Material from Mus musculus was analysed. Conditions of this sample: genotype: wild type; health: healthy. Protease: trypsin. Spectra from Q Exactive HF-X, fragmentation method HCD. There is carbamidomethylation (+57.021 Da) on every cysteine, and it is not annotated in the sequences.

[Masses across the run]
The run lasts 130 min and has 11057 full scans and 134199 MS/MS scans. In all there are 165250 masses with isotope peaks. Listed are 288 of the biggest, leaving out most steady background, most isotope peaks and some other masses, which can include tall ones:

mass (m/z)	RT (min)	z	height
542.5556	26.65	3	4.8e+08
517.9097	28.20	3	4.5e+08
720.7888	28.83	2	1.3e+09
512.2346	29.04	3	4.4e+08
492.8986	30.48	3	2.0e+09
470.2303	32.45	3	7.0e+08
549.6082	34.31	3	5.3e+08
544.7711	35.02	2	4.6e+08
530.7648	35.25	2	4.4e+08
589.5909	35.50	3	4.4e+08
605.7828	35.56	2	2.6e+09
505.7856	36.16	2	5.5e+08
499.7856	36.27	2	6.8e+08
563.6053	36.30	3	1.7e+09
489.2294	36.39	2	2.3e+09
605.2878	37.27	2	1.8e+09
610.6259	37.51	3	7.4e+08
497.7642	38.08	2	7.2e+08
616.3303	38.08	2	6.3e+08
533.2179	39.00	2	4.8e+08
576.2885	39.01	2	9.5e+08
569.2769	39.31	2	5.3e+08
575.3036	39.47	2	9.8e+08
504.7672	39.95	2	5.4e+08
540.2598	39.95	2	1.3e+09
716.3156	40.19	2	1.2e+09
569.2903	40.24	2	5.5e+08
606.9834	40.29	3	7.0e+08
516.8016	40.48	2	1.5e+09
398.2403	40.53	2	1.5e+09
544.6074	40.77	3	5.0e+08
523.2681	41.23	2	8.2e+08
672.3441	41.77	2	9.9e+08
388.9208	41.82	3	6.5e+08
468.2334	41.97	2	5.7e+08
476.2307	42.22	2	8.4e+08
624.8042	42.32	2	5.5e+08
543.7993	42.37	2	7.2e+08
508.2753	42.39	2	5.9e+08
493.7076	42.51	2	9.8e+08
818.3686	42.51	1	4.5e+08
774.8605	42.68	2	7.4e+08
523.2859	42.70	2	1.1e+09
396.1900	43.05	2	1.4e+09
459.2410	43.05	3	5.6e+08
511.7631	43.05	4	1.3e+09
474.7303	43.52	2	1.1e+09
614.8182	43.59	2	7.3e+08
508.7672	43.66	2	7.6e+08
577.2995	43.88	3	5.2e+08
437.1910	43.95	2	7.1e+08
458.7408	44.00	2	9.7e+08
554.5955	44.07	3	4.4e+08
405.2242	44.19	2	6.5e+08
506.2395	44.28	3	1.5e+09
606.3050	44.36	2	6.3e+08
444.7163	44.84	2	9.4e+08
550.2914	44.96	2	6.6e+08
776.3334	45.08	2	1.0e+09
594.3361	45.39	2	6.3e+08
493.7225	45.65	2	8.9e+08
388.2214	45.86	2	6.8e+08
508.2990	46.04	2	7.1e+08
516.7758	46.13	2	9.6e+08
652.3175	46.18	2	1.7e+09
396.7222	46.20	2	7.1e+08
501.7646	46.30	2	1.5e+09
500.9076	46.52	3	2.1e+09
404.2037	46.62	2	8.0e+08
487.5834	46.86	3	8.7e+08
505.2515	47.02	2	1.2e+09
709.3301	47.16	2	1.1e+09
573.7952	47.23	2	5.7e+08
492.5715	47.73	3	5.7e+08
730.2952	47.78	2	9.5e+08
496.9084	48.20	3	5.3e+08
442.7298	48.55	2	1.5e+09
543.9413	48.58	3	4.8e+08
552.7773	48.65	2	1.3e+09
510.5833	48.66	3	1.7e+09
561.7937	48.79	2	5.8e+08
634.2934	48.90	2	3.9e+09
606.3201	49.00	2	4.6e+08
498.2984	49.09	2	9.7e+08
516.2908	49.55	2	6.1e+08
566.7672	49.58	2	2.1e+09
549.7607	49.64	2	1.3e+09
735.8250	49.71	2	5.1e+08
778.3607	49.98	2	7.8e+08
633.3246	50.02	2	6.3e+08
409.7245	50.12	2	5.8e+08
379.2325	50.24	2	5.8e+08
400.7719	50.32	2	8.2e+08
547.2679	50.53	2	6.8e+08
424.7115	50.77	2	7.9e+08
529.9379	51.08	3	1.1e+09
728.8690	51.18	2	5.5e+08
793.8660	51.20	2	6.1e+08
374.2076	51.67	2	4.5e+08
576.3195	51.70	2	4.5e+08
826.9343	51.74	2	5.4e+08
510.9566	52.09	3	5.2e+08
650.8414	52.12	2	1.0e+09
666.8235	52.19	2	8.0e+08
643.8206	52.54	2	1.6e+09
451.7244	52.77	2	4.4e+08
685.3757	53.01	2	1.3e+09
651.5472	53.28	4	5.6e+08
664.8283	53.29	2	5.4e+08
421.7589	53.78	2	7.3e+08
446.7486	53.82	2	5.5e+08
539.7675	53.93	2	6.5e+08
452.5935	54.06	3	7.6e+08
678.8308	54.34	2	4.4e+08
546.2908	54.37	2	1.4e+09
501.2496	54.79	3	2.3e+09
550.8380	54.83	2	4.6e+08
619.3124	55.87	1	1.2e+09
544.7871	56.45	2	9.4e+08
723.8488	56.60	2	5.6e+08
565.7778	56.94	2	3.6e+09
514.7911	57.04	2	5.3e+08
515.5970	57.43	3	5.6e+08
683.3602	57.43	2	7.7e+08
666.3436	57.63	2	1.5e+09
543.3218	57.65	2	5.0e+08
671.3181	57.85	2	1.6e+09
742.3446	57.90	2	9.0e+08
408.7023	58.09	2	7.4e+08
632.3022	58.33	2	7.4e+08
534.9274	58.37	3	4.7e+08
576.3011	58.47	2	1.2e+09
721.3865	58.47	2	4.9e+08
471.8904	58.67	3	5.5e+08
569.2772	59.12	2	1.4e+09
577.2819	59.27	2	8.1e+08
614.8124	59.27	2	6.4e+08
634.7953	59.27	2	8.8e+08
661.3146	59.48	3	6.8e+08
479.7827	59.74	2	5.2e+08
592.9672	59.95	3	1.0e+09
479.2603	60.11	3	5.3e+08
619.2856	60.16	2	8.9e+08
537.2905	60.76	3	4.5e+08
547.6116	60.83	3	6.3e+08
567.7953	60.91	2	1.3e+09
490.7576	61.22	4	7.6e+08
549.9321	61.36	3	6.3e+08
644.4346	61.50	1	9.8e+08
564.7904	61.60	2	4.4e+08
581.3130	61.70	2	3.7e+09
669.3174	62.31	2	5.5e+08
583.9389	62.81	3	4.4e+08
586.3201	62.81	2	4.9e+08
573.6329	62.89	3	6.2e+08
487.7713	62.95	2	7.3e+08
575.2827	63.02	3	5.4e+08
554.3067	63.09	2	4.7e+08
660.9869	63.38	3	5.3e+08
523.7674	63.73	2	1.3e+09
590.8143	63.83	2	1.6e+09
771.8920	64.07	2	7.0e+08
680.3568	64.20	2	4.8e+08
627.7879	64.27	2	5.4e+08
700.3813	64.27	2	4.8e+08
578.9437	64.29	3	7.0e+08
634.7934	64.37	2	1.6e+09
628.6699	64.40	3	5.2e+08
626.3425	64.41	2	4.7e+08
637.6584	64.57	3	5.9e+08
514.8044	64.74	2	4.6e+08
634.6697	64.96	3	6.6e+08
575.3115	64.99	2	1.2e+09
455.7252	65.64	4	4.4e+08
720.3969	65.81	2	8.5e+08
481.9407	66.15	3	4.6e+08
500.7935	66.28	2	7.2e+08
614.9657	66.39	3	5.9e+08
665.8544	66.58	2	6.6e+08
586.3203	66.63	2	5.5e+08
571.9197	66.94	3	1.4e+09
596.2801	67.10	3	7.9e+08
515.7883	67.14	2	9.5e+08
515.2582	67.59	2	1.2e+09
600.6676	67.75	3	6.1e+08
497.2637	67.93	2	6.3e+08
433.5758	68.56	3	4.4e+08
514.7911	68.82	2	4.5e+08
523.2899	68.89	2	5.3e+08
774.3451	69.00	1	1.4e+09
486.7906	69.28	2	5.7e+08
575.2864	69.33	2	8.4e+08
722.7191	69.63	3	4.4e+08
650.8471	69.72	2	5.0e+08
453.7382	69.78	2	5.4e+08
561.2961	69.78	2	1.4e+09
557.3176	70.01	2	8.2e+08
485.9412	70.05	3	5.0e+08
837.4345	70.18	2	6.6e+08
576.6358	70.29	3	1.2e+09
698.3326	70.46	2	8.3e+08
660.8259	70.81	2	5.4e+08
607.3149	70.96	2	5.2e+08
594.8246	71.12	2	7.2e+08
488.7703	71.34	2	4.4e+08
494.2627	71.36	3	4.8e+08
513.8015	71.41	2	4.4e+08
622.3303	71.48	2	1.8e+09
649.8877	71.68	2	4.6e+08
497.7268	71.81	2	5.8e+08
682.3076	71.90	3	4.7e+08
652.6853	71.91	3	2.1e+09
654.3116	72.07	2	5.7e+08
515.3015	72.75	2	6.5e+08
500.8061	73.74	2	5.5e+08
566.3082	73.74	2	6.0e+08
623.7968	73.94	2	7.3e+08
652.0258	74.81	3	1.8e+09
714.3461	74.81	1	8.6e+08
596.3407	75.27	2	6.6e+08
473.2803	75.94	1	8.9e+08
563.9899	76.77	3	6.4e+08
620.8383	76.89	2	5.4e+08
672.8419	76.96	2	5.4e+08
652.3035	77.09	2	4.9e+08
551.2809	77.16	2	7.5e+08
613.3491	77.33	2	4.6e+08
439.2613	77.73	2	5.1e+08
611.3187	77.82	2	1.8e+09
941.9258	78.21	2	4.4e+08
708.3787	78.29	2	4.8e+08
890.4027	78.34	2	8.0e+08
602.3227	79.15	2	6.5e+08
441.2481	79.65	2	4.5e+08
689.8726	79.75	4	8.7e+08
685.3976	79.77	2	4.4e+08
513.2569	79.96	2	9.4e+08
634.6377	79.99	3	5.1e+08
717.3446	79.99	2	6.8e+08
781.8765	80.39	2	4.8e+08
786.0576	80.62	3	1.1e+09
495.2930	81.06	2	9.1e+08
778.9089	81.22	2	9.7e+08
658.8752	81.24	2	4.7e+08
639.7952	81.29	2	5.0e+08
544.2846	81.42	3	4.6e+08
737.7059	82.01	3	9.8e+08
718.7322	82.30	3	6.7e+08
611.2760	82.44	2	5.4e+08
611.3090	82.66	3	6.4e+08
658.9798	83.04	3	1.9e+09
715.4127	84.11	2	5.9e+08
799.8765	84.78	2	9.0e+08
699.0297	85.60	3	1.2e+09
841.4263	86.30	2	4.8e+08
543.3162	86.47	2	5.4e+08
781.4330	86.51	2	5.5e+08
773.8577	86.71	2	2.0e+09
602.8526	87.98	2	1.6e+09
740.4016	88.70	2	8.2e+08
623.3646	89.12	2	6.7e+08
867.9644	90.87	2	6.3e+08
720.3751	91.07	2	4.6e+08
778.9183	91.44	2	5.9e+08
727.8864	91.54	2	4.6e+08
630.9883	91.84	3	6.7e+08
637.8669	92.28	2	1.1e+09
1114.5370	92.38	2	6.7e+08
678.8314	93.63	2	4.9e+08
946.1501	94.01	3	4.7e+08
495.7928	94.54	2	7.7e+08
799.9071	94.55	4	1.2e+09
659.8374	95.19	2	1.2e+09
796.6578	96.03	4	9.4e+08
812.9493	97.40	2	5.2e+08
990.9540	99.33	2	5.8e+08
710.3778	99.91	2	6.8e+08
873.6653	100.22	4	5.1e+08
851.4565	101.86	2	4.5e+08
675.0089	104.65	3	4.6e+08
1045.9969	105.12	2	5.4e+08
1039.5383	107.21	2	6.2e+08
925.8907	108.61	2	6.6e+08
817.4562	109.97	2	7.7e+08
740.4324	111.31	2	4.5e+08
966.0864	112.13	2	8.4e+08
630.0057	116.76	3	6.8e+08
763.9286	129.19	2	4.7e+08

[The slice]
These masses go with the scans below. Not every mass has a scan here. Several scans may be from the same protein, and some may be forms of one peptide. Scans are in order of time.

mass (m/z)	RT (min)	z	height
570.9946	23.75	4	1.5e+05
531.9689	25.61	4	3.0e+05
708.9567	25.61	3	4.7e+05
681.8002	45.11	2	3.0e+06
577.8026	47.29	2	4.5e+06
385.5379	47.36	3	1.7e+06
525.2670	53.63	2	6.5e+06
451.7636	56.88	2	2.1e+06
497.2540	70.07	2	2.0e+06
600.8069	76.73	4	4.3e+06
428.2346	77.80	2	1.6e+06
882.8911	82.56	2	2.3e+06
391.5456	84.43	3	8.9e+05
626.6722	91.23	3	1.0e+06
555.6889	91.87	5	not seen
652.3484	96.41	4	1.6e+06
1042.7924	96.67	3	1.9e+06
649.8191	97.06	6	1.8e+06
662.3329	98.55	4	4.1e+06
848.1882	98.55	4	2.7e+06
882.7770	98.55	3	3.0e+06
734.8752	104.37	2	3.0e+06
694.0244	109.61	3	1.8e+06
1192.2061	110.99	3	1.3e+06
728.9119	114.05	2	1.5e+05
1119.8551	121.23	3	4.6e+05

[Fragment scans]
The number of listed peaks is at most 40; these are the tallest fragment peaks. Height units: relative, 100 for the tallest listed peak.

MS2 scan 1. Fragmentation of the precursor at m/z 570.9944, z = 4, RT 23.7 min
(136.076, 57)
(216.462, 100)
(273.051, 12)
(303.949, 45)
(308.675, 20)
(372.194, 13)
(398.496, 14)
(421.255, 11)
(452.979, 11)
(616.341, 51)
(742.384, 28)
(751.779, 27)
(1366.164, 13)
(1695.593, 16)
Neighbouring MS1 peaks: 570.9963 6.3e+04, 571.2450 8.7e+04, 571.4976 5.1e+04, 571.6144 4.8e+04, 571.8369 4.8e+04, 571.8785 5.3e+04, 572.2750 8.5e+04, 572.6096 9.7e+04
Ion assignments: Imm-Y at 136.076 | y5++ at 308.675 | y5+ at 616.341 | b14++ at 751.779
Ranked matches:
1. MDNHRDSENSGDSGYPSEKR: 0.60
Protein: Eukaryotic elongation factor 2 kinase (Eef2k, O08796), if the peptide is right

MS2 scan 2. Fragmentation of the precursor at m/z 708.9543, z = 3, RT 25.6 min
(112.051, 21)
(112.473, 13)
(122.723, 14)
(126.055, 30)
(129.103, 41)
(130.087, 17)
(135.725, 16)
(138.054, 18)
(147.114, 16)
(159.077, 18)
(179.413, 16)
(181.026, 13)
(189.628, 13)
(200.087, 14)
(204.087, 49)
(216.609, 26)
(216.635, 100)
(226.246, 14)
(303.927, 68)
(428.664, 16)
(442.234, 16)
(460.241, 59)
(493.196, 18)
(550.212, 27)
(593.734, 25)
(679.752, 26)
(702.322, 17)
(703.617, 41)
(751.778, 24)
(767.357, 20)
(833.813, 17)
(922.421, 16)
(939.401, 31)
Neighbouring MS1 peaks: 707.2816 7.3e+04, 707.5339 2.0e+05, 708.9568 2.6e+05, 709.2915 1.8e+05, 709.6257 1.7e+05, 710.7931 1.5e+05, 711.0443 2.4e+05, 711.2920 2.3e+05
Ion assignments: y1-H2O+ at 129.103 | y1-NH3+ at 130.087 | y1+ at 147.114 | b7++ at 428.664 | y4-H2O+ at 442.234 | y4+ at 460.241 | b8++ at 493.196 | b9++ at 550.212 | b10++ at 593.734 | b12++ at 679.752 | b14++ at 751.778 | y7+ at 767.357 | y9+ at 939.401
Ranked matches:
1. MDNHRDSENSGDSGYPSEK: 0.90
Protein: Eukaryotic elongation factor 2 kinase (Eef2k, O08796)

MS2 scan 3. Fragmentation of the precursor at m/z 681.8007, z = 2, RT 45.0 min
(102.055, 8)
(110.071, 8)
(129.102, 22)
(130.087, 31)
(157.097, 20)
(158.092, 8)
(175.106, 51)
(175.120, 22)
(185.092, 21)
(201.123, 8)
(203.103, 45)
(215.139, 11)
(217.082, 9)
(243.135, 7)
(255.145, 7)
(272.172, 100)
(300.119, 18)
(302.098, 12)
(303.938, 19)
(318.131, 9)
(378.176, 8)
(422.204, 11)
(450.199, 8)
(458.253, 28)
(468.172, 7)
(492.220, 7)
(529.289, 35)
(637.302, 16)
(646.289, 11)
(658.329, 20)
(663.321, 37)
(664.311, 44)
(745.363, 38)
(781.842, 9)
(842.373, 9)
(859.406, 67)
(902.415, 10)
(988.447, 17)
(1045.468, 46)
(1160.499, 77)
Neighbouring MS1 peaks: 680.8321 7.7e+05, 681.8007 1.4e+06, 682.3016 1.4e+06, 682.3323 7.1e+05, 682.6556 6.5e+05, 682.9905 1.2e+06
Ion assignments: Imm-E at 102.055 | y1-NH3+ at 158.092 | a2+ at 175.106 | y1+ at 175.120 | b2-H2O+ at 185.092 | b2+ at 203.103 | internal TD at 217.082 | y2-NH3+ at 255.145 | y2+ at 272.172 | b3-H2O+ at 300.119 | internal DGE at 302.098 | b3+ at 318.131 | y3+ at 458.253 | y4+ at 529.289 | y5+ at 658.329 | y6+ at 745.363 | y7-NH3+ at 842.373 | y7+ at 859.406 | y8+ at 988.447 | y9+ at 1045.468 | y10+ at 1160.499
Ranked matches:
1. TTDGENSEAWPR: 0.99
Protein: Mucin 17, cell surface associated (Muc17, E9PWP7)

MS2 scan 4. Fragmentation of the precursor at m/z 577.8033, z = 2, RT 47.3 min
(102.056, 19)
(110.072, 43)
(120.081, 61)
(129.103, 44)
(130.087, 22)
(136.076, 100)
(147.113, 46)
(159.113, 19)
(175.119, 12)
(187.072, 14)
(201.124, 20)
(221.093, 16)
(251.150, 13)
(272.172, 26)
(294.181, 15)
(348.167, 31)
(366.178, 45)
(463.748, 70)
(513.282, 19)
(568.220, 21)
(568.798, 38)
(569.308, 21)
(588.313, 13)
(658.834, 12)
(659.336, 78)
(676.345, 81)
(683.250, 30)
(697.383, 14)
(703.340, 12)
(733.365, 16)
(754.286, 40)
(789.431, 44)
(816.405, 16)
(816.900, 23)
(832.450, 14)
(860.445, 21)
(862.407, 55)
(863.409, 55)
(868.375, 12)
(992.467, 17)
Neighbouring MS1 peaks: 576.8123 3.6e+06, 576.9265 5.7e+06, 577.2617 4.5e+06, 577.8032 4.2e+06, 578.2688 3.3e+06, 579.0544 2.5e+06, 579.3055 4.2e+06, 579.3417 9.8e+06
Ion assignments: a1+ at 102.056 | Imm-H at 110.072 | y1-H2O+ at 129.103 | y1-NH3+ at 130.087 | y1+ at 147.113 | a2+ at 201.124 | b3-H2O+ at 348.167 | b3+ at 366.178 | y9++ at 463.748 | y10++ at 513.282 | prec-H2O++ at 568.798 | y7+ at 676.345 | y8+ at 789.431
Ranked matches:
1. EVHLGACGALK: 0.99
Protein: Catenin delta-1 (Ctnnd1, P30999)

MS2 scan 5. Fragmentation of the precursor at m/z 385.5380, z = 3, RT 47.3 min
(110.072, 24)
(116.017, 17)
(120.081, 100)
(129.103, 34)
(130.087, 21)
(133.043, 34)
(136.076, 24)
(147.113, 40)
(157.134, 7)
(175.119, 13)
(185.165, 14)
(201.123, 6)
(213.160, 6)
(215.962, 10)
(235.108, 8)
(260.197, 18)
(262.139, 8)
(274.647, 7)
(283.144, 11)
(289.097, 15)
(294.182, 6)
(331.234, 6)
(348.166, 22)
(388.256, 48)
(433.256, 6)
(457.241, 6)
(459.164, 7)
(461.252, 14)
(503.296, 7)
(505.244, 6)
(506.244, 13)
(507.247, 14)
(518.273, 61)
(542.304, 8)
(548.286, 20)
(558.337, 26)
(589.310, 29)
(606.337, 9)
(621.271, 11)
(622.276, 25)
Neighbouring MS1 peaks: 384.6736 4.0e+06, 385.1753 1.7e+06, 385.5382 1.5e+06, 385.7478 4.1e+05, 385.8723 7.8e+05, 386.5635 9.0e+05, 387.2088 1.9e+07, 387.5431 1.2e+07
Ion assignments: Imm-H at 110.072 | y1-H2O+ at 129.103 | y1-NH3+ at 130.087 | Imm-C(cam) at 133.043 | y1+ at 147.113 | a2+ at 201.123 | y2+ at 260.197 | y5++ at 274.647 | internal GAC at 289.097 | y3+ at 331.234 | b3-H2O+ at 348.166 | y4+ at 388.256 | b4-H2O+ at 461.252 | b5-H2O+ at 518.273 | y5+ at 548.286 | b6-H2O+ at 589.310
Ranked matches:
1. EVHLGACGALK: 0.99
Protein: Catenin delta-1 (Ctnnd1, P30999)

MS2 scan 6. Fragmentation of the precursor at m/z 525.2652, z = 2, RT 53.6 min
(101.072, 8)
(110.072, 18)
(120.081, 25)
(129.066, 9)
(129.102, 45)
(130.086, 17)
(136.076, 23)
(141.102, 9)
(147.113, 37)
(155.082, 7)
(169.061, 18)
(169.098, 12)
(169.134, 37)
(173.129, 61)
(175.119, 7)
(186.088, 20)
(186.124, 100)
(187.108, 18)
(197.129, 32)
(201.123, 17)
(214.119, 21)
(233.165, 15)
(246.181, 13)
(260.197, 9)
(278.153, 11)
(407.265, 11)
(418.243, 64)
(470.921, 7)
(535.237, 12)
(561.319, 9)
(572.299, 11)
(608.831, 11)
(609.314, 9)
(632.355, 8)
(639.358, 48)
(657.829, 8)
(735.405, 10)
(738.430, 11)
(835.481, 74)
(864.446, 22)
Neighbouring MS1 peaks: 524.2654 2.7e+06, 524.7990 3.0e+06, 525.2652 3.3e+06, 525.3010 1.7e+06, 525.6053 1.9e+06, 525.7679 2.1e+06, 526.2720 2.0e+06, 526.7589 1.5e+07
Ion assignments: Imm-Q at 101.072 | Imm-F at 120.081 | y1-H2O+ at 129.102 | y1-NH3+ at 130.086 | y1+ at 147.113 | b2-NH3+ at 169.061 | b2+ at 186.088 | y2+ at 260.197 | y3+ at 407.265 | y6+ at 735.405 | y7+ at 864.446
Ranked matches:
1. GQEDNVFIK: 0.99
Protein: Sucrase-isomaltase, intestinal (Mgam2-ps, A0A571BDS5)

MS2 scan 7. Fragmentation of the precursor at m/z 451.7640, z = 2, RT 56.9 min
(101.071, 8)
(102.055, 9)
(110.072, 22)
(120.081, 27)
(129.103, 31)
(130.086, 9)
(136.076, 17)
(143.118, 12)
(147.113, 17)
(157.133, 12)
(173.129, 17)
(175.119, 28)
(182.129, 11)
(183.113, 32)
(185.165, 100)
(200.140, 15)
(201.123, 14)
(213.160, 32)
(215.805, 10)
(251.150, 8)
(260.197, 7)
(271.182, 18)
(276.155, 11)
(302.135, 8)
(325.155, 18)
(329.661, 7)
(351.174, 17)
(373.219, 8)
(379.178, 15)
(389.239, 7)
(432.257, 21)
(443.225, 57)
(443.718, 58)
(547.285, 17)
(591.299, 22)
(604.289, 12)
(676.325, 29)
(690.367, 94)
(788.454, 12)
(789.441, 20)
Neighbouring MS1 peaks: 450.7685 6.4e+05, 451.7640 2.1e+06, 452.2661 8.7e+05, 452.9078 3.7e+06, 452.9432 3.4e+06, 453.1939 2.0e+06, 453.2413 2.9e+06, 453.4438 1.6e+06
Ion assignments: Imm-E at 102.055 | y1-H2O+ at 129.103 | y1-NH3+ at 130.086 | y1+ at 147.113 | a2+ at 185.165 | b2+ at 213.160 | y2+ at 276.155 | internal VSD at 302.135 | y3+ at 389.239 | y5+ at 591.299 | y6+ at 690.367 | y7+ at 789.441
Ranked matches:
1. LVVSDLEK: 0.99
Protein: Sucrase-isomaltase, intestinal (Mgam2-ps, A0A571BDS5)

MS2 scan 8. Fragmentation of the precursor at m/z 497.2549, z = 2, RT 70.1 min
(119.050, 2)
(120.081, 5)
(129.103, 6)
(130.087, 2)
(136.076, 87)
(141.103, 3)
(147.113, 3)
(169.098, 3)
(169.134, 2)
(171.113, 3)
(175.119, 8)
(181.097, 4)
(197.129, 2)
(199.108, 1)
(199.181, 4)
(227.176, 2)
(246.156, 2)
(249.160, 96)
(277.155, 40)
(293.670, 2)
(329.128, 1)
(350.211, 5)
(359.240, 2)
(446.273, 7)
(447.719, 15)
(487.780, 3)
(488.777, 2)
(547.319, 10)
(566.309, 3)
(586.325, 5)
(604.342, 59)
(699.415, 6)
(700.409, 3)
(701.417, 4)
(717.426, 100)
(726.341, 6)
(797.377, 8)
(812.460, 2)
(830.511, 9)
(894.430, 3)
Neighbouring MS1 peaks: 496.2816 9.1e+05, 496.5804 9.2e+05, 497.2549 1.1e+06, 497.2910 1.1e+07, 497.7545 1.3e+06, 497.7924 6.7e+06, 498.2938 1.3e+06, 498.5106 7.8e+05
Ion assignments: Imm-F at 120.081 | a2+ at 169.134 | y1+ at 175.119 | b2+ at 197.129 | y7++ at 447.719 | y4+ at 566.309 | y5+ at 726.341 | y6+ at 797.377 | y7+ at 894.430
Ranked matches:
1. VPACFFPR: 0.90
Protein: Sucrase-isomaltase, intestinal (Mgam2-ps, A0A571BDS5)

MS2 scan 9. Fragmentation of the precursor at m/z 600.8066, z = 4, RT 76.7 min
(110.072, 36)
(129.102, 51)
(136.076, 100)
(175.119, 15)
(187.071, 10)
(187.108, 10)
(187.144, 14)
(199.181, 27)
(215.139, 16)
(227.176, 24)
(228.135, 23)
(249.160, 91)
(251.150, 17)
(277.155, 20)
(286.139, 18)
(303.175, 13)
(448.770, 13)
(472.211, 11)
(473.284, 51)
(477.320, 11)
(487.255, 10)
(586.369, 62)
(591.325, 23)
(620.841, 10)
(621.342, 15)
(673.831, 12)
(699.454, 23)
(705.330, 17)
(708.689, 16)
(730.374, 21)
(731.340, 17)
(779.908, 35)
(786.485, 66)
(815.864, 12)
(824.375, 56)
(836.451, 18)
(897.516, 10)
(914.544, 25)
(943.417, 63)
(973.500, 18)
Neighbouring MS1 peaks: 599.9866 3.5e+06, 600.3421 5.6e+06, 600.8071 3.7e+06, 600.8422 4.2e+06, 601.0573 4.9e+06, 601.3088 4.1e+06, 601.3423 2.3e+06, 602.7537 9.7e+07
Ion assignments: Imm-H at 110.072 | Imm-Y at 136.076 | y1+ at 175.119 | a2+ at 249.160 | b2+ at 277.155 | y7++ at 472.211 | internal IILH at 477.320 | y18+++ at 708.689 | y5+ at 731.340 | y14-NH3++ at 815.864 | y14++ at 824.375 | y7+ at 943.417
Ranked matches:
1. YIIILHPGIANHDPDYETYR: 0.90
Protein: Sucrase-isomaltase, intestinal (Mgam2-ps, A0A571BDS5)

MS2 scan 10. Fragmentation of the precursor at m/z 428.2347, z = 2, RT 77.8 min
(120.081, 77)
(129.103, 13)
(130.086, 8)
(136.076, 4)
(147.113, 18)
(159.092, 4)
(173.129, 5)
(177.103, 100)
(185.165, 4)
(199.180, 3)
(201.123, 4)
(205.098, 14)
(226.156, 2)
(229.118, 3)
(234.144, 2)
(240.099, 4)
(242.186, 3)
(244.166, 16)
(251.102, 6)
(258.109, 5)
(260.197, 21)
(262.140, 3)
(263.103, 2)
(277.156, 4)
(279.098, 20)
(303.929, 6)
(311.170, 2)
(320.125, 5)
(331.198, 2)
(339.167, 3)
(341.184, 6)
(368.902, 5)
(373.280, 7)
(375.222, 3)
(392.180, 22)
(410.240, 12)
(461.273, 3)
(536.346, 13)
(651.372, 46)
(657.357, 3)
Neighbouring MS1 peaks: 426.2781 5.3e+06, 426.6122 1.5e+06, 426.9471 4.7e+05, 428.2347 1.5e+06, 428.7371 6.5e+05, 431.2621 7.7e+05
Ion assignments: Imm-F at 120.081 | y1-H2O+ at 129.103 | y1-NH3+ at 130.086 | Imm-Y at 136.076 | y1+ at 147.113 | a2+ at 177.103 | b2+ at 205.098 | y2-H2O+ at 242.186 | internal DY-CO at 251.102 | y2+ at 260.197 | internal FD at 263.103 | internal YL at 277.156 | internal DY at 279.098 | b3+ at 320.125 | y3+ at 373.280 | internal DYL at 392.180 | y4+ at 536.346 | y5+ at 651.372
Ranked matches:
1. GFDYLLK: 0.98
Protein: Eukaryotic elongation factor 2 kinase (Eef2k, O08796)

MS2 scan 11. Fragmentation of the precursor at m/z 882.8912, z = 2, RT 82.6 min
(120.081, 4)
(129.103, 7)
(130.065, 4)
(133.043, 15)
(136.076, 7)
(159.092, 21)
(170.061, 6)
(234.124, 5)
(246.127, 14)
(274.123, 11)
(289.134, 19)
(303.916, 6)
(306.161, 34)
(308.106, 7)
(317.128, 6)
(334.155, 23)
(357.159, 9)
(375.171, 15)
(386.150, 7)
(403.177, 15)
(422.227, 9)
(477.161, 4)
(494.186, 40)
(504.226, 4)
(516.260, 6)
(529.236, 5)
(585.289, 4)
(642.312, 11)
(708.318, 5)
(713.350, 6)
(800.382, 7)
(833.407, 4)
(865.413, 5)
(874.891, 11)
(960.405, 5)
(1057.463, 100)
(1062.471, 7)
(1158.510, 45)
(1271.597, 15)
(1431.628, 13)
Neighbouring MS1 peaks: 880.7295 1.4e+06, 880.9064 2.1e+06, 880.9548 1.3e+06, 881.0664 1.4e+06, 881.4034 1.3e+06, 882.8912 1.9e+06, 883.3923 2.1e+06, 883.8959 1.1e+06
Ion assignments: Imm-F at 120.081 | y1-H2O+ at 129.103 | Imm-C(cam) at 133.043 | Imm-Y at 136.076 | Imm-W at 159.092 | internal CI-CO at 246.127 | internal CI at 274.123 | a2+ at 306.161 | internal FC at 308.106 | b2+ at 334.155 | internal CIT-H2O at 357.159 | internal CIT at 375.171 | y4+ at 422.227 | b3+ at 494.186 | y10++ at 529.236 | y5+ at 585.289 | y6+ at 642.312 | b5+ at 708.318 | y7+ at 713.350 | y8+ at 800.382 | y9+ at 960.405 | y10+ at 1057.463 | y11+ at 1158.510 | y12+ at 1271.597 | y13+ at 1431.628
Ranked matches:
1. WFCITPCSAGYSTSK: 0.99
Protein: Mucin 17, cell surface associated (Muc17, E9PWP7)

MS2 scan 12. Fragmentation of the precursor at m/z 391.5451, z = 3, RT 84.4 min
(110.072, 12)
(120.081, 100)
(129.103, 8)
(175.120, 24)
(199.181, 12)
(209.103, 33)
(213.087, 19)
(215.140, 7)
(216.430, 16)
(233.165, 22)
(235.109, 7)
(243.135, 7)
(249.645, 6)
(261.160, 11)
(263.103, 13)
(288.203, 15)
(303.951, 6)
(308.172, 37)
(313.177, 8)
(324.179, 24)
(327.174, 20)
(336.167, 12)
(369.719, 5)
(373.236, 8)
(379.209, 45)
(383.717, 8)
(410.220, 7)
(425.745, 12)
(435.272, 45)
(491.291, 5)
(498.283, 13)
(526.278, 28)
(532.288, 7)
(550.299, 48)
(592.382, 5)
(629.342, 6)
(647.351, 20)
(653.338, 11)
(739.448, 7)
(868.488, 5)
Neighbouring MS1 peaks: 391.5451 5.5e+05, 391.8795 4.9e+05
Ion assignments: Imm-H at 110.072 | Imm-F at 120.081 | y1+ at 175.120 | b2+ at 209.103 | internal PD at 213.087 | internal FL-CO at 233.165 | internal DF-CO at 235.109 | internal FL at 261.160 | internal DF at 263.103 | y2+ at 288.203 | b3+ at 308.172 | y5++ at 324.179 | b4+ at 379.209 | y3+ at 435.272 | a5+ at 498.283 | b5+ at 526.278 | y4-H2O+ at 532.288 | y4+ at 550.299 | y5-H2O+ at 629.342 | y5+ at 647.351
Ranked matches:
1. AHVAFPDFLR: 0.99
Protein: Sucrase-isomaltase, intestinal (Mgam2-ps, A0A571BDS5)

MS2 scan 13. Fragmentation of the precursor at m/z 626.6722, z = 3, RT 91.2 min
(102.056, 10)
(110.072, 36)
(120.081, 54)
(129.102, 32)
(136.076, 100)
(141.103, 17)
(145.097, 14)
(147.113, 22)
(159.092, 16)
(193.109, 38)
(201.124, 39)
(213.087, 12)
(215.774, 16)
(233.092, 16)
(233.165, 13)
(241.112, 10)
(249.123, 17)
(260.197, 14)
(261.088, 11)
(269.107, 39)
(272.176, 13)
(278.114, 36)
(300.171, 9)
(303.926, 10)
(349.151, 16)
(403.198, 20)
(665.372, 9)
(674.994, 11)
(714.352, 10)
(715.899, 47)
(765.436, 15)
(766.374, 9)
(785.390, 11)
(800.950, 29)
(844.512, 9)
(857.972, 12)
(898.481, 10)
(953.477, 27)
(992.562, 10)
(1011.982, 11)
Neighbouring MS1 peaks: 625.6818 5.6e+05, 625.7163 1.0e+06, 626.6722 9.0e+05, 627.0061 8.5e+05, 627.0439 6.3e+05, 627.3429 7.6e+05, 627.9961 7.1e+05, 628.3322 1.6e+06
Ion assignments: Imm-E at 102.056 | y1-H2O+ at 129.102 | Imm-Y at 136.076 | y1+ at 147.113 | Imm-W at 159.092 | y2+ at 260.197 | b2-NH3+ at 261.088 | b2+ at 278.114 | b3+ at 349.151 | y11++ at 665.372 | y12++ at 715.899 | y13++ at 765.436 | y14++ at 800.950 | y7+ at 844.512 | y15++ at 857.972
Ranked matches:
1. YNAVTGEWLKDEVLIK: 0.99
Protein: Eukaryotic elongation factor 2 kinase (Eef2k, O08796)

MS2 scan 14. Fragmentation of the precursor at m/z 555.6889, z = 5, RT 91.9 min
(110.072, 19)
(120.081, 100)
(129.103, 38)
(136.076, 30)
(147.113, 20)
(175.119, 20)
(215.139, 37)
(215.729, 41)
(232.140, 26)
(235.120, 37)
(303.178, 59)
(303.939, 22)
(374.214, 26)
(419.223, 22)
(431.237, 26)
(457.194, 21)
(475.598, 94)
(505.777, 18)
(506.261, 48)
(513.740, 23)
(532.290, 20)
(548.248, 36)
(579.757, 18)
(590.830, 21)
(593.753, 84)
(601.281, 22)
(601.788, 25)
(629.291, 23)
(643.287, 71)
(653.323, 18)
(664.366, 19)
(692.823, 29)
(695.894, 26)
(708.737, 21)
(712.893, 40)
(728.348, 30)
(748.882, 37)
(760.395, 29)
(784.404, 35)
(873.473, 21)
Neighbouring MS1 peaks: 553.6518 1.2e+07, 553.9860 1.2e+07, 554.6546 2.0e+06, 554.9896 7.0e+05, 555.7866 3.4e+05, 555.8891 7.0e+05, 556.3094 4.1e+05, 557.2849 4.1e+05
Ion assignments: Imm-H at 110.072 | y1+ at 175.119 | y2+ at 232.140 | internal PH at 235.120 | y3+ at 303.178 | y4+ at 374.214 | y5+ at 431.237 | b7++ at 457.194 | y10++ at 505.777 | b8++ at 513.740 | y6+ at 532.290 | b9++ at 593.753 | y7-H2O+ at 629.291 | b10++ at 643.287 | b11++ at 692.823 | y14++ at 695.894 | b12++ at 728.348 | y8+ at 760.395 | y9+ at 873.473
Ranked matches:
1. KTCEEHQLCVVAVLPHILDTGAAGR: 0.99
Protein: Protein disulfide-isomerase A6 (Pdia6, Q922R8)

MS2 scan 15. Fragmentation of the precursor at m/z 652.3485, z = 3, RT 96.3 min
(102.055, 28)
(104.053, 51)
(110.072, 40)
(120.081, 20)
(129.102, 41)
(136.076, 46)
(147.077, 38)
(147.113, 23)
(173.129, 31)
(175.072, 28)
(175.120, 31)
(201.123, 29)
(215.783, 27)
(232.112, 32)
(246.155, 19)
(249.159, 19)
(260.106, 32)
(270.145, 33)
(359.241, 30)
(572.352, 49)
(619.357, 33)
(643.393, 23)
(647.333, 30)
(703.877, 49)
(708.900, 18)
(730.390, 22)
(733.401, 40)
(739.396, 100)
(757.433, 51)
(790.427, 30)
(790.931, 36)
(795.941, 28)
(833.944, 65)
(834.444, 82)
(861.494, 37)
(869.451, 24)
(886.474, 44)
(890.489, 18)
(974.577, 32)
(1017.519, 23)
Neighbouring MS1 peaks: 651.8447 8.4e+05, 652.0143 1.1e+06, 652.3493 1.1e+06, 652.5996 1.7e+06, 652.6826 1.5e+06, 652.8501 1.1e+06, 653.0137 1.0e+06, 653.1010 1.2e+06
Ion assignments: Imm-E at 102.055 | Imm-F at 120.081 | Imm-Y at 136.076 | a2+ at 147.077 | b2+ at 175.072 | y1+ at 175.120 | b3-H2O+ at 270.145 | y5+ at 619.357 | y12++ at 708.900 | y6+ at 733.401 | y13++ at 790.427 | y13++ isotope at 790.931 | y14++ at 833.944 | y14++ isotope at 834.444 | y7+ at 861.494 | y15++ at 890.489 | y8+ at 974.577
Ranked matches:
1. SSLSYDVEVIKNPFSIR picked at isotope +1: 0.99
Protein: Sucrase-isomaltase, intestinal (Mgam2-ps, A0A571BDS5)

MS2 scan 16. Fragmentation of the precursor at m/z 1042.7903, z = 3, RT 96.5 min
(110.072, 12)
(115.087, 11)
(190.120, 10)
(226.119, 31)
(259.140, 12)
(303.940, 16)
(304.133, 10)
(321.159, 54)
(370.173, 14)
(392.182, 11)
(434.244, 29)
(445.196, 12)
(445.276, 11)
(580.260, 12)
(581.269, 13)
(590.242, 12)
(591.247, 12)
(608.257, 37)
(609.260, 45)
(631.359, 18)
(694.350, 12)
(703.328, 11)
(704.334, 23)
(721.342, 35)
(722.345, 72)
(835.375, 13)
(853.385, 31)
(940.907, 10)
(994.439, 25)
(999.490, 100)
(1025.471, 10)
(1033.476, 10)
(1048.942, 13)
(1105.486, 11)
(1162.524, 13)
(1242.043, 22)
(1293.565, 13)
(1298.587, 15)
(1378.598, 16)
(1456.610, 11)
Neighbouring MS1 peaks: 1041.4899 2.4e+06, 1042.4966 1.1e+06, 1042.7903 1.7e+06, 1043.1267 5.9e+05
Ion assignments: Imm-H at 110.072 | b4+ at 370.173 | y7-NH3++ at 445.196 | y4+ at 445.276 | y5+ at 631.359 | b14++ at 835.375 | y15++ at 940.907 | y24+++ at 994.439 | y17++ at 1048.942 | y18++ at 1105.486 | y20++ at 1242.043 | y11+ at 1293.565 | y21++ at 1298.587 | y22++ at 1378.598 | y12+ at 1456.610
Ranked matches:
1. SGPQCLCLITDTHWYSGENCDWGIQK picked at isotope +1: 0.90
Protein: Mucin 17, cell surface associated (Muc17, E9PWP7)

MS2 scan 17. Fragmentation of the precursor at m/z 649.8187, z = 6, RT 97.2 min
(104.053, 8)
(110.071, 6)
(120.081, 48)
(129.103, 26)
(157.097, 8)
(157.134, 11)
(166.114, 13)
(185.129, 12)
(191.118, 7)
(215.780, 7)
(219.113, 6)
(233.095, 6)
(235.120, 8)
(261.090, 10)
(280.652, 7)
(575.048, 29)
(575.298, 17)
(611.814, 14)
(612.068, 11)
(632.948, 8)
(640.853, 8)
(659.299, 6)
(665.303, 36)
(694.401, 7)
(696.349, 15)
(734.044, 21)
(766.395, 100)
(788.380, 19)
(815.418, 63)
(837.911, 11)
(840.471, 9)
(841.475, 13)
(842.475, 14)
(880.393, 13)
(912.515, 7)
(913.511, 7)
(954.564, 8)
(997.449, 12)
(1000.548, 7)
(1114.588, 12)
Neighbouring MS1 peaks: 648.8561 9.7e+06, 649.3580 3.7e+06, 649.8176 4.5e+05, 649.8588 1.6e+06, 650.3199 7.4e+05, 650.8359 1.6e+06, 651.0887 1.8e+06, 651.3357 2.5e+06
Ion assignments: Imm-M at 104.053 | Imm-H at 110.071 | a2+ at 233.095 | b2+ at 261.090 | y4++ at 280.652 | y15+++ at 632.948 | y16+++ at 665.303 | b14++ at 788.380 | b15++ at 837.911 | y14++ at 880.393 | y16++ at 997.449
Ranked matches:
1. MEIVDHALHALTDEVIIPHSGWEREPNEDCKPR: 0.60
Protein: Catenin delta-1 (Ctnnd1, P30999), if the peptide is right

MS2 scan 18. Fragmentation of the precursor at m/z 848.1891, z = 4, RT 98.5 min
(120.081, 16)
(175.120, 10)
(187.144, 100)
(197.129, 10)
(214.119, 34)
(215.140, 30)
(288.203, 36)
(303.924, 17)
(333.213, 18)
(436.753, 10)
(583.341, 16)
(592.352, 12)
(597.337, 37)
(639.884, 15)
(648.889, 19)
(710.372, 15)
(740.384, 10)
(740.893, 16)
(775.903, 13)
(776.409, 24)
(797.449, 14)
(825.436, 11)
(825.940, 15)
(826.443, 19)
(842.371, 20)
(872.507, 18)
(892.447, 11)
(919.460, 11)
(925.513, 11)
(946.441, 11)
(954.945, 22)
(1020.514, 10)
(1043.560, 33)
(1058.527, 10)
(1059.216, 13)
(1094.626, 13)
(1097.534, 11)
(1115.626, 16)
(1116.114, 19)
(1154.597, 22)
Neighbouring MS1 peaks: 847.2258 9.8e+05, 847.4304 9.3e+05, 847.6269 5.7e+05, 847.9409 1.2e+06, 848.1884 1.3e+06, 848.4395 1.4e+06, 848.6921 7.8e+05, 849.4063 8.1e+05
Ion assignments: y3+ at 333.213 | b7++ at 436.753 | b10-H2O++ at 583.341 | b10++ at 592.352 | b11-H2O++ at 639.884 | b11++ at 648.889 | y6+ at 710.372 | b7+ at 872.507 | y16-NH3++ at 946.441 | y16++ at 954.945 | y9+ at 1097.534
Ranked matches:
1. KRYEVPVPLTIPSPPLNTCENCLYDVSVK picked at isotope +1: 0.90
Protein: Sucrase-isomaltase, intestinal (Mgam2-ps, A0A571BDS5)

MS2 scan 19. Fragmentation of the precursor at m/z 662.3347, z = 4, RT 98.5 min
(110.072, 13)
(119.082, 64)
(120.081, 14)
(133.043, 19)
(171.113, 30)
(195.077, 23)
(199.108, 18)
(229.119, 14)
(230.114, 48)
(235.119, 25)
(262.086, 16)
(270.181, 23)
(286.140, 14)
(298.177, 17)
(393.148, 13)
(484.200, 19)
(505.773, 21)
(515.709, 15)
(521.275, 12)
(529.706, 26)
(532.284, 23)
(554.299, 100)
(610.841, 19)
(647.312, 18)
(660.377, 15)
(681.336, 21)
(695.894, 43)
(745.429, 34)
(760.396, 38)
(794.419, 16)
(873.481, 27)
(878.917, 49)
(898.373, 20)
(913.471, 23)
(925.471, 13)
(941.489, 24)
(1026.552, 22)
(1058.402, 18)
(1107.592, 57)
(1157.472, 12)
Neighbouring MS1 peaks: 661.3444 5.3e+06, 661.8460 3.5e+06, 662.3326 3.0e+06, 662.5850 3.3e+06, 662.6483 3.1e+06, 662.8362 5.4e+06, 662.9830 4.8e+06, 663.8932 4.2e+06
Relative to scan 14, the neutral mass is about 128.10 Da lighter. Recurring here: that scan's y6+, y8+, y9+, y10++ and y14++. Shifted by that mass, divided by the ion's charge: that scan's b7++ to 393.148 (b6++ here), b9++ to 529.706 (b8++ here).
Ion assignments: Imm-H at 110.072 | Imm-C(cam) at 133.043 | internal VA at 171.113 | internal LD at 229.119 | internal TGA at 230.114 | internal PH at 235.119 | b2+ at 262.086 | internal VVA at 270.181 | b6++ at 393.148 | y10++ at 505.773 | b8++ at 529.706 | y6+ at 532.284 | y11++ at 554.299 | y12++ at 610.841 | y7+ at 647.312 | y13++ at 660.377 | y14++ at 695.894 | y15++ at 745.429 | y8+ at 760.396 | y9+ at 873.481 | b15-NH3++ at 878.917 | b7+ at 898.373 | b8+ at 1058.402 | y11+ at 1107.592 | b9+ at 1157.472
Ranked matches:
1. TCEEHQLCVVAVLPHILDTGAAGR: 0.99
Protein: Protein disulfide-isomerase A6 (Pdia6, Q922R8)

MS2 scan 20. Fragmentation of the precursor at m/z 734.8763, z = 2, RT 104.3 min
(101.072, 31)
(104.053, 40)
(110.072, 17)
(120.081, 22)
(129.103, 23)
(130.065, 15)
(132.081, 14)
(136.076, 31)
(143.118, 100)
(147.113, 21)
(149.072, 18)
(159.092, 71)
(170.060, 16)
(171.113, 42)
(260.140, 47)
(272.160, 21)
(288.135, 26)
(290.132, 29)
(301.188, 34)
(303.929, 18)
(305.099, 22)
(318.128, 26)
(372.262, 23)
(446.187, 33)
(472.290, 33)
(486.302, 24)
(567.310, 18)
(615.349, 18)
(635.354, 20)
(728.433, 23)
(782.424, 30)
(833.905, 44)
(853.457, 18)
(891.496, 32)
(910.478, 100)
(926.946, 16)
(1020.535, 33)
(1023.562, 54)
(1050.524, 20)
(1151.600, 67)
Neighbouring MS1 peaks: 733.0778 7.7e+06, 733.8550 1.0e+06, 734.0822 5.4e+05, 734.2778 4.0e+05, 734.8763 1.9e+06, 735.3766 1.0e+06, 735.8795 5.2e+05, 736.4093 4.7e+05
Ion assignments: Imm-Q at 101.072 | Imm-M at 104.053 | Imm-F at 120.081 | Imm-Y at 136.076 | internal LG-CO at 143.118 | Imm-W at 159.092 | internal LG at 171.113 | a2+ at 290.132 | b2+ at 318.128 | b3+ at 446.187 | y4+ at 472.290 | y10-H2O++ at 567.310 | y5+ at 635.354 | y6+ at 782.424 | y7+ at 853.457 | y8+ at 910.478 | y9+ at 1023.562
Ranked matches:
1. WMQLGAFYPLSR: 0.99
Protein: Sucrase-isomaltase, intestinal (Mgam2-ps, A0A571BDS5)

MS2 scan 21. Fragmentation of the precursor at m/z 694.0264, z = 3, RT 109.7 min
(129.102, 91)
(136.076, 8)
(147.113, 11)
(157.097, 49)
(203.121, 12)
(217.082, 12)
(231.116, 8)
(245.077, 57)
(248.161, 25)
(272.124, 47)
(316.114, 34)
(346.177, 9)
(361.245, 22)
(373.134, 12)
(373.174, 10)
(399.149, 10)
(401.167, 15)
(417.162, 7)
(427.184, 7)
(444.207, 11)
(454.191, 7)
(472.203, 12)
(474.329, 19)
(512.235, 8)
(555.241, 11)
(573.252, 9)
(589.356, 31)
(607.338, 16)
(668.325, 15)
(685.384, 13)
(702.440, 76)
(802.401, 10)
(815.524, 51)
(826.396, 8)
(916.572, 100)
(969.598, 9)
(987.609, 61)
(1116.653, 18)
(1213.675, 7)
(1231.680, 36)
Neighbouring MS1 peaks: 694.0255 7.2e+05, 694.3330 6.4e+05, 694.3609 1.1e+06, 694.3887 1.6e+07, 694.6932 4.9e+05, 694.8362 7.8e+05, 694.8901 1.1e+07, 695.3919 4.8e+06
Ion assignments: y1-H2O+ at 129.102 | Imm-Y at 136.076 | y1+ at 147.113 | y2+ at 248.161 | b3-H2O+ at 346.177 | y13++ at 802.401
Ranked matches:
1. YSLLPYLYTLMHEAHTK: 0.60
Protein: Sucrase-isomaltase, intestinal (Mgam2-ps, A0A571BDS5), if the peptide is right
Likely also present: GVDEATIIDILTK, 2+, precursor 694.39. Ions: b2+ at 157.097 | b3+ at 272.124 | y3+ at 361.245 | b4+ at 401.167 | b5+ at 472.203 | y4+ at 474.329 | b6+ at 573.252 | y5+ at 589.356 | y6+ at 702.440 | y7+ at 815.524 | y8+ at 916.572 | y9+ at 987.609 | y10+ at 1116.653 | y11+ at 1231.680

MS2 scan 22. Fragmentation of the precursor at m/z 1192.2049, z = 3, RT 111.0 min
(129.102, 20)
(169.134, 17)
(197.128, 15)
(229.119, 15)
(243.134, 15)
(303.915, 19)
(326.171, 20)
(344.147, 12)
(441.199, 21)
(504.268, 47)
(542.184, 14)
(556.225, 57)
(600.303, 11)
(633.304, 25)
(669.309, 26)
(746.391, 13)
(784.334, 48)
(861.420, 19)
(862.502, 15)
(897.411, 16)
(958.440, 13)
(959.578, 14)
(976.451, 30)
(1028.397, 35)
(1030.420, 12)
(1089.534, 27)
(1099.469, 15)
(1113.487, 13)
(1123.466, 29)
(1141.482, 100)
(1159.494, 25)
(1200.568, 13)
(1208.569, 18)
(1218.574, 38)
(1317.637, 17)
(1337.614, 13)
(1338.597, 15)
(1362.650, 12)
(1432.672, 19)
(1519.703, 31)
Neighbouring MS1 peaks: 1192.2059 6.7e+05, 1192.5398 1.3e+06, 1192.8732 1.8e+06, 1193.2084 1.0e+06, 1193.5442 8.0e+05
Ion assignments: internal PV-CO at 169.134 | internal PV at 197.128 | internal VE at 229.119 | y2-H2O+ at 243.134 | internal PVE at 326.171 | internal VED at 344.147 | internal PVED at 441.199 | y4+ at 504.268 | b4-H2O+ at 542.184 | internal PVEDD at 556.225 | y5+ at 633.304 | b12-H2O++ at 669.309 | y6+ at 746.391 | y7+ at 861.420 | y8-H2O+ at 958.440 | y8+ at 976.451 | b9-H2O+ at 1028.397 | y9+ at 1089.534 | b10-H2O+ at 1141.482 | b10+ at 1159.494 | y10-H2O+ at 1200.568 | y21++ at 1208.569 | y10+ at 1218.574 | y11+ at 1317.637 | b12-H2O+ at 1337.614 | b12-NH3+ at 1338.597 | y12+ at 1432.672 | y13+ at 1519.703
Ranked matches:
1. EPW(diox)DGKDGELPVEDDIDLSDVELDDLEKDEL: 0.35
Protein: Protein disulfide-isomerase A6 (Pdia6, Q922R8), if the peptide is right

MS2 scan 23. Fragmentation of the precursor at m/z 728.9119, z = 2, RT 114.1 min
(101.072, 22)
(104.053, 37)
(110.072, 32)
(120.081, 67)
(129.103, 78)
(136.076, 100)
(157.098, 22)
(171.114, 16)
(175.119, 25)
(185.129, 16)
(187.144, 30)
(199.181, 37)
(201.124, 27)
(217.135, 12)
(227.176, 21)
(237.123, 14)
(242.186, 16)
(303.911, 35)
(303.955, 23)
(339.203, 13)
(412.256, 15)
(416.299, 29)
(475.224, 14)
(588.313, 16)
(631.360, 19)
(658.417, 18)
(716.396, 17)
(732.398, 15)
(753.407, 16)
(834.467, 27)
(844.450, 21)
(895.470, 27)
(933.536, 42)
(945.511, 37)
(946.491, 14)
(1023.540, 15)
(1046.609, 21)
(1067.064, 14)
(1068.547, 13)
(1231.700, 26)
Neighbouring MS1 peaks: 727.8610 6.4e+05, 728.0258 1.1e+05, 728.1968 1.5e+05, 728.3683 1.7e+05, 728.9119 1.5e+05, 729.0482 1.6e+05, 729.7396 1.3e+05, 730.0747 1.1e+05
Ion assignments: no ion series assigned
Ranked matches: not identified

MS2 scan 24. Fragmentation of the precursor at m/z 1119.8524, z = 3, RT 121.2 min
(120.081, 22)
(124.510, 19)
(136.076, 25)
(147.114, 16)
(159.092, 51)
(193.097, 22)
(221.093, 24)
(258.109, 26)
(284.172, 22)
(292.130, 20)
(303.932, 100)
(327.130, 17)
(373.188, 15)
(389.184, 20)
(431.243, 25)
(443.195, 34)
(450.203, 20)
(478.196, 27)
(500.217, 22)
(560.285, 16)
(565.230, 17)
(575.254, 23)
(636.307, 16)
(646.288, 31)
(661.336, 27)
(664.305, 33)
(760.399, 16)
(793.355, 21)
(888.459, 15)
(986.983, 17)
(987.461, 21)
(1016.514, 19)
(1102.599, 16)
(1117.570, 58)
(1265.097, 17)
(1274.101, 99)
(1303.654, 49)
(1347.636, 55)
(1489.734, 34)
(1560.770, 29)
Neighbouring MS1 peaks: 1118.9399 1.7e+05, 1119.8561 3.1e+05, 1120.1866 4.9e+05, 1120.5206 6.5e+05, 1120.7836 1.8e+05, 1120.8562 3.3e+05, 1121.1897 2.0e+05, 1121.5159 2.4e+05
Ion assignments: Imm-F at 120.081 | Imm-Y at 136.076 | y1+ at 147.114 | Imm-W at 159.092 | a2+ at 193.097 | b2+ at 221.093 | internal AGE at 258.109 | y2+ at 284.172 | b3+ at 292.130 | internal NPD at 327.130 | y3+ at 431.243 | a5+ at 450.203 | b5+ at 478.196 | y4+ at 560.285 | b6+ at 565.230 | a7+ at 636.307 | b7-H2O+ at 646.288 | y5+ at 661.336 | b7+ at 664.305 | y6+ at 760.399 | b8-H2O+ at 793.355 | y7+ at 888.459 | y16++ at 986.983 | y8+ at 1016.514 | y9+ at 1117.570 | y21-H2O++ at 1265.097 | y21++ at 1274.101 | y10+ at 1303.654 | y22++ at 1347.636 | y11+ at 1489.734 | y12+ at 1560.770
Ranked matches:
1. GYAGESVFPDFTNPDSIAWWTQQVTEFHK: 0.99
Protein: Sucrase-isomaltase, intestinal (Mgam2-ps, A0A571BDS5)

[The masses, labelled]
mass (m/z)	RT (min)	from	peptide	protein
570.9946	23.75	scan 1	MDNHRDSENSGDSGYPSEKR (uncertain)	Eef2k, if the peptide is right
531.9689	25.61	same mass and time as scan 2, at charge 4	MDNHRDSENSGDSGYPSEK	Eef2k
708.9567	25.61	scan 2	MDNHRDSENSGDSGYPSEK	Eef2k
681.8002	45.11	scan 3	TTDGENSEAWPR	Muc17
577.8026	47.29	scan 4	EVHLGACGALK	Ctnnd1
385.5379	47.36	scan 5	EVHLGACGALK	Ctnnd1
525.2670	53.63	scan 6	GQEDNVFIK	Mgam2-ps
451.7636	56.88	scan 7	LVVSDLEK	Mgam2-ps
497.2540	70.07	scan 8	VPACFFPR	Mgam2-ps
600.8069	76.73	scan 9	YIIILHPGIANHDPDYETYR	Mgam2-ps
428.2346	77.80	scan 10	GFDYLLK	Eef2k
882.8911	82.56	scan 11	WFCITPCSAGYSTSK	Muc17
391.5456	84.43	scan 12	AHVAFPDFLR	Mgam2-ps
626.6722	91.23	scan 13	YNAVTGEWLKDEVLIK	Eef2k
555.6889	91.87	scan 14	KTCEEHQLCVVAVLPHILDTGAAGR	Pdia6
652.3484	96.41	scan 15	SSLSYDVEVIKNPFSIR picked at isotope +1	Mgam2-ps
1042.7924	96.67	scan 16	SGPQCLCLITDTHWYSGENCDWGIQK picked at isotope +1	Muc17
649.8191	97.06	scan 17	MEIVDHALHALTDEVIIPHSGWEREPNEDCKPR (uncertain)	Ctnnd1, if the peptide is right
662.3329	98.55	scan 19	TCEEHQLCVVAVLPHILDTGAAGR	Pdia6
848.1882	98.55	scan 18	KRYEVPVPLTIPSPPLNTCENCLYDVSVK picked at isotope +1	Mgam2-ps
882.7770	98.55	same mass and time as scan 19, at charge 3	TCEEHQLCVVAVLPHILDTGAAGR	Pdia6
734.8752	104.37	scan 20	WMQLGAFYPLSR	Mgam2-ps
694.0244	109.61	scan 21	YSLLPYLYTLMHEAHTK (uncertain)	Mgam2-ps, if the peptide is right
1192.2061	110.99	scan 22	EPW(diox)DGKDGELPVEDDIDLSDVELDDLEKDEL (only a guess)	Pdia6, if the peptide is right
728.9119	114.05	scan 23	unlabelled	-
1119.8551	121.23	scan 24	GYAGESVFPDFTNPDSIAWWTQQVTEFHK	Mgam2-ps

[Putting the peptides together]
- Scans 2, 10 and 13: 3 peptides of Eukaryotic elongation factor 2 kinase (Eef2k, O08796). These scans cover residues 116-131, 428-446 and 596-602 of its 724 residues. Scan 1 may belong here too.
- Scans 3, 11 and 16: 3 peptides of Mucin 17, cell surface associated (Muc17, E9PWP7). These scans cover residues 64-75, 4342-4356 and 4368-4393 of its 4499 residues.
- Scans 6, 7, 8, 9, 12, 15, 18, 20 and 24: 9 peptides of Sucrase-isomaltase, intestinal (Mgam2-ps, A0A571BDS5). These scans cover residues 80-87, 165-181, 401-420, 440-468, 624-635, 908-915, 1023-1051, 1296-1304 and 1340-1349 of its 2379 residues. Scan 21 may belong here too.
- Scans 14 and 19: 2 peptides of Protein disulfide-isomerase A6 (Pdia6, Q922R8). These scans cover residues 289-313 of its 440 residues. Scan 22 may belong here too.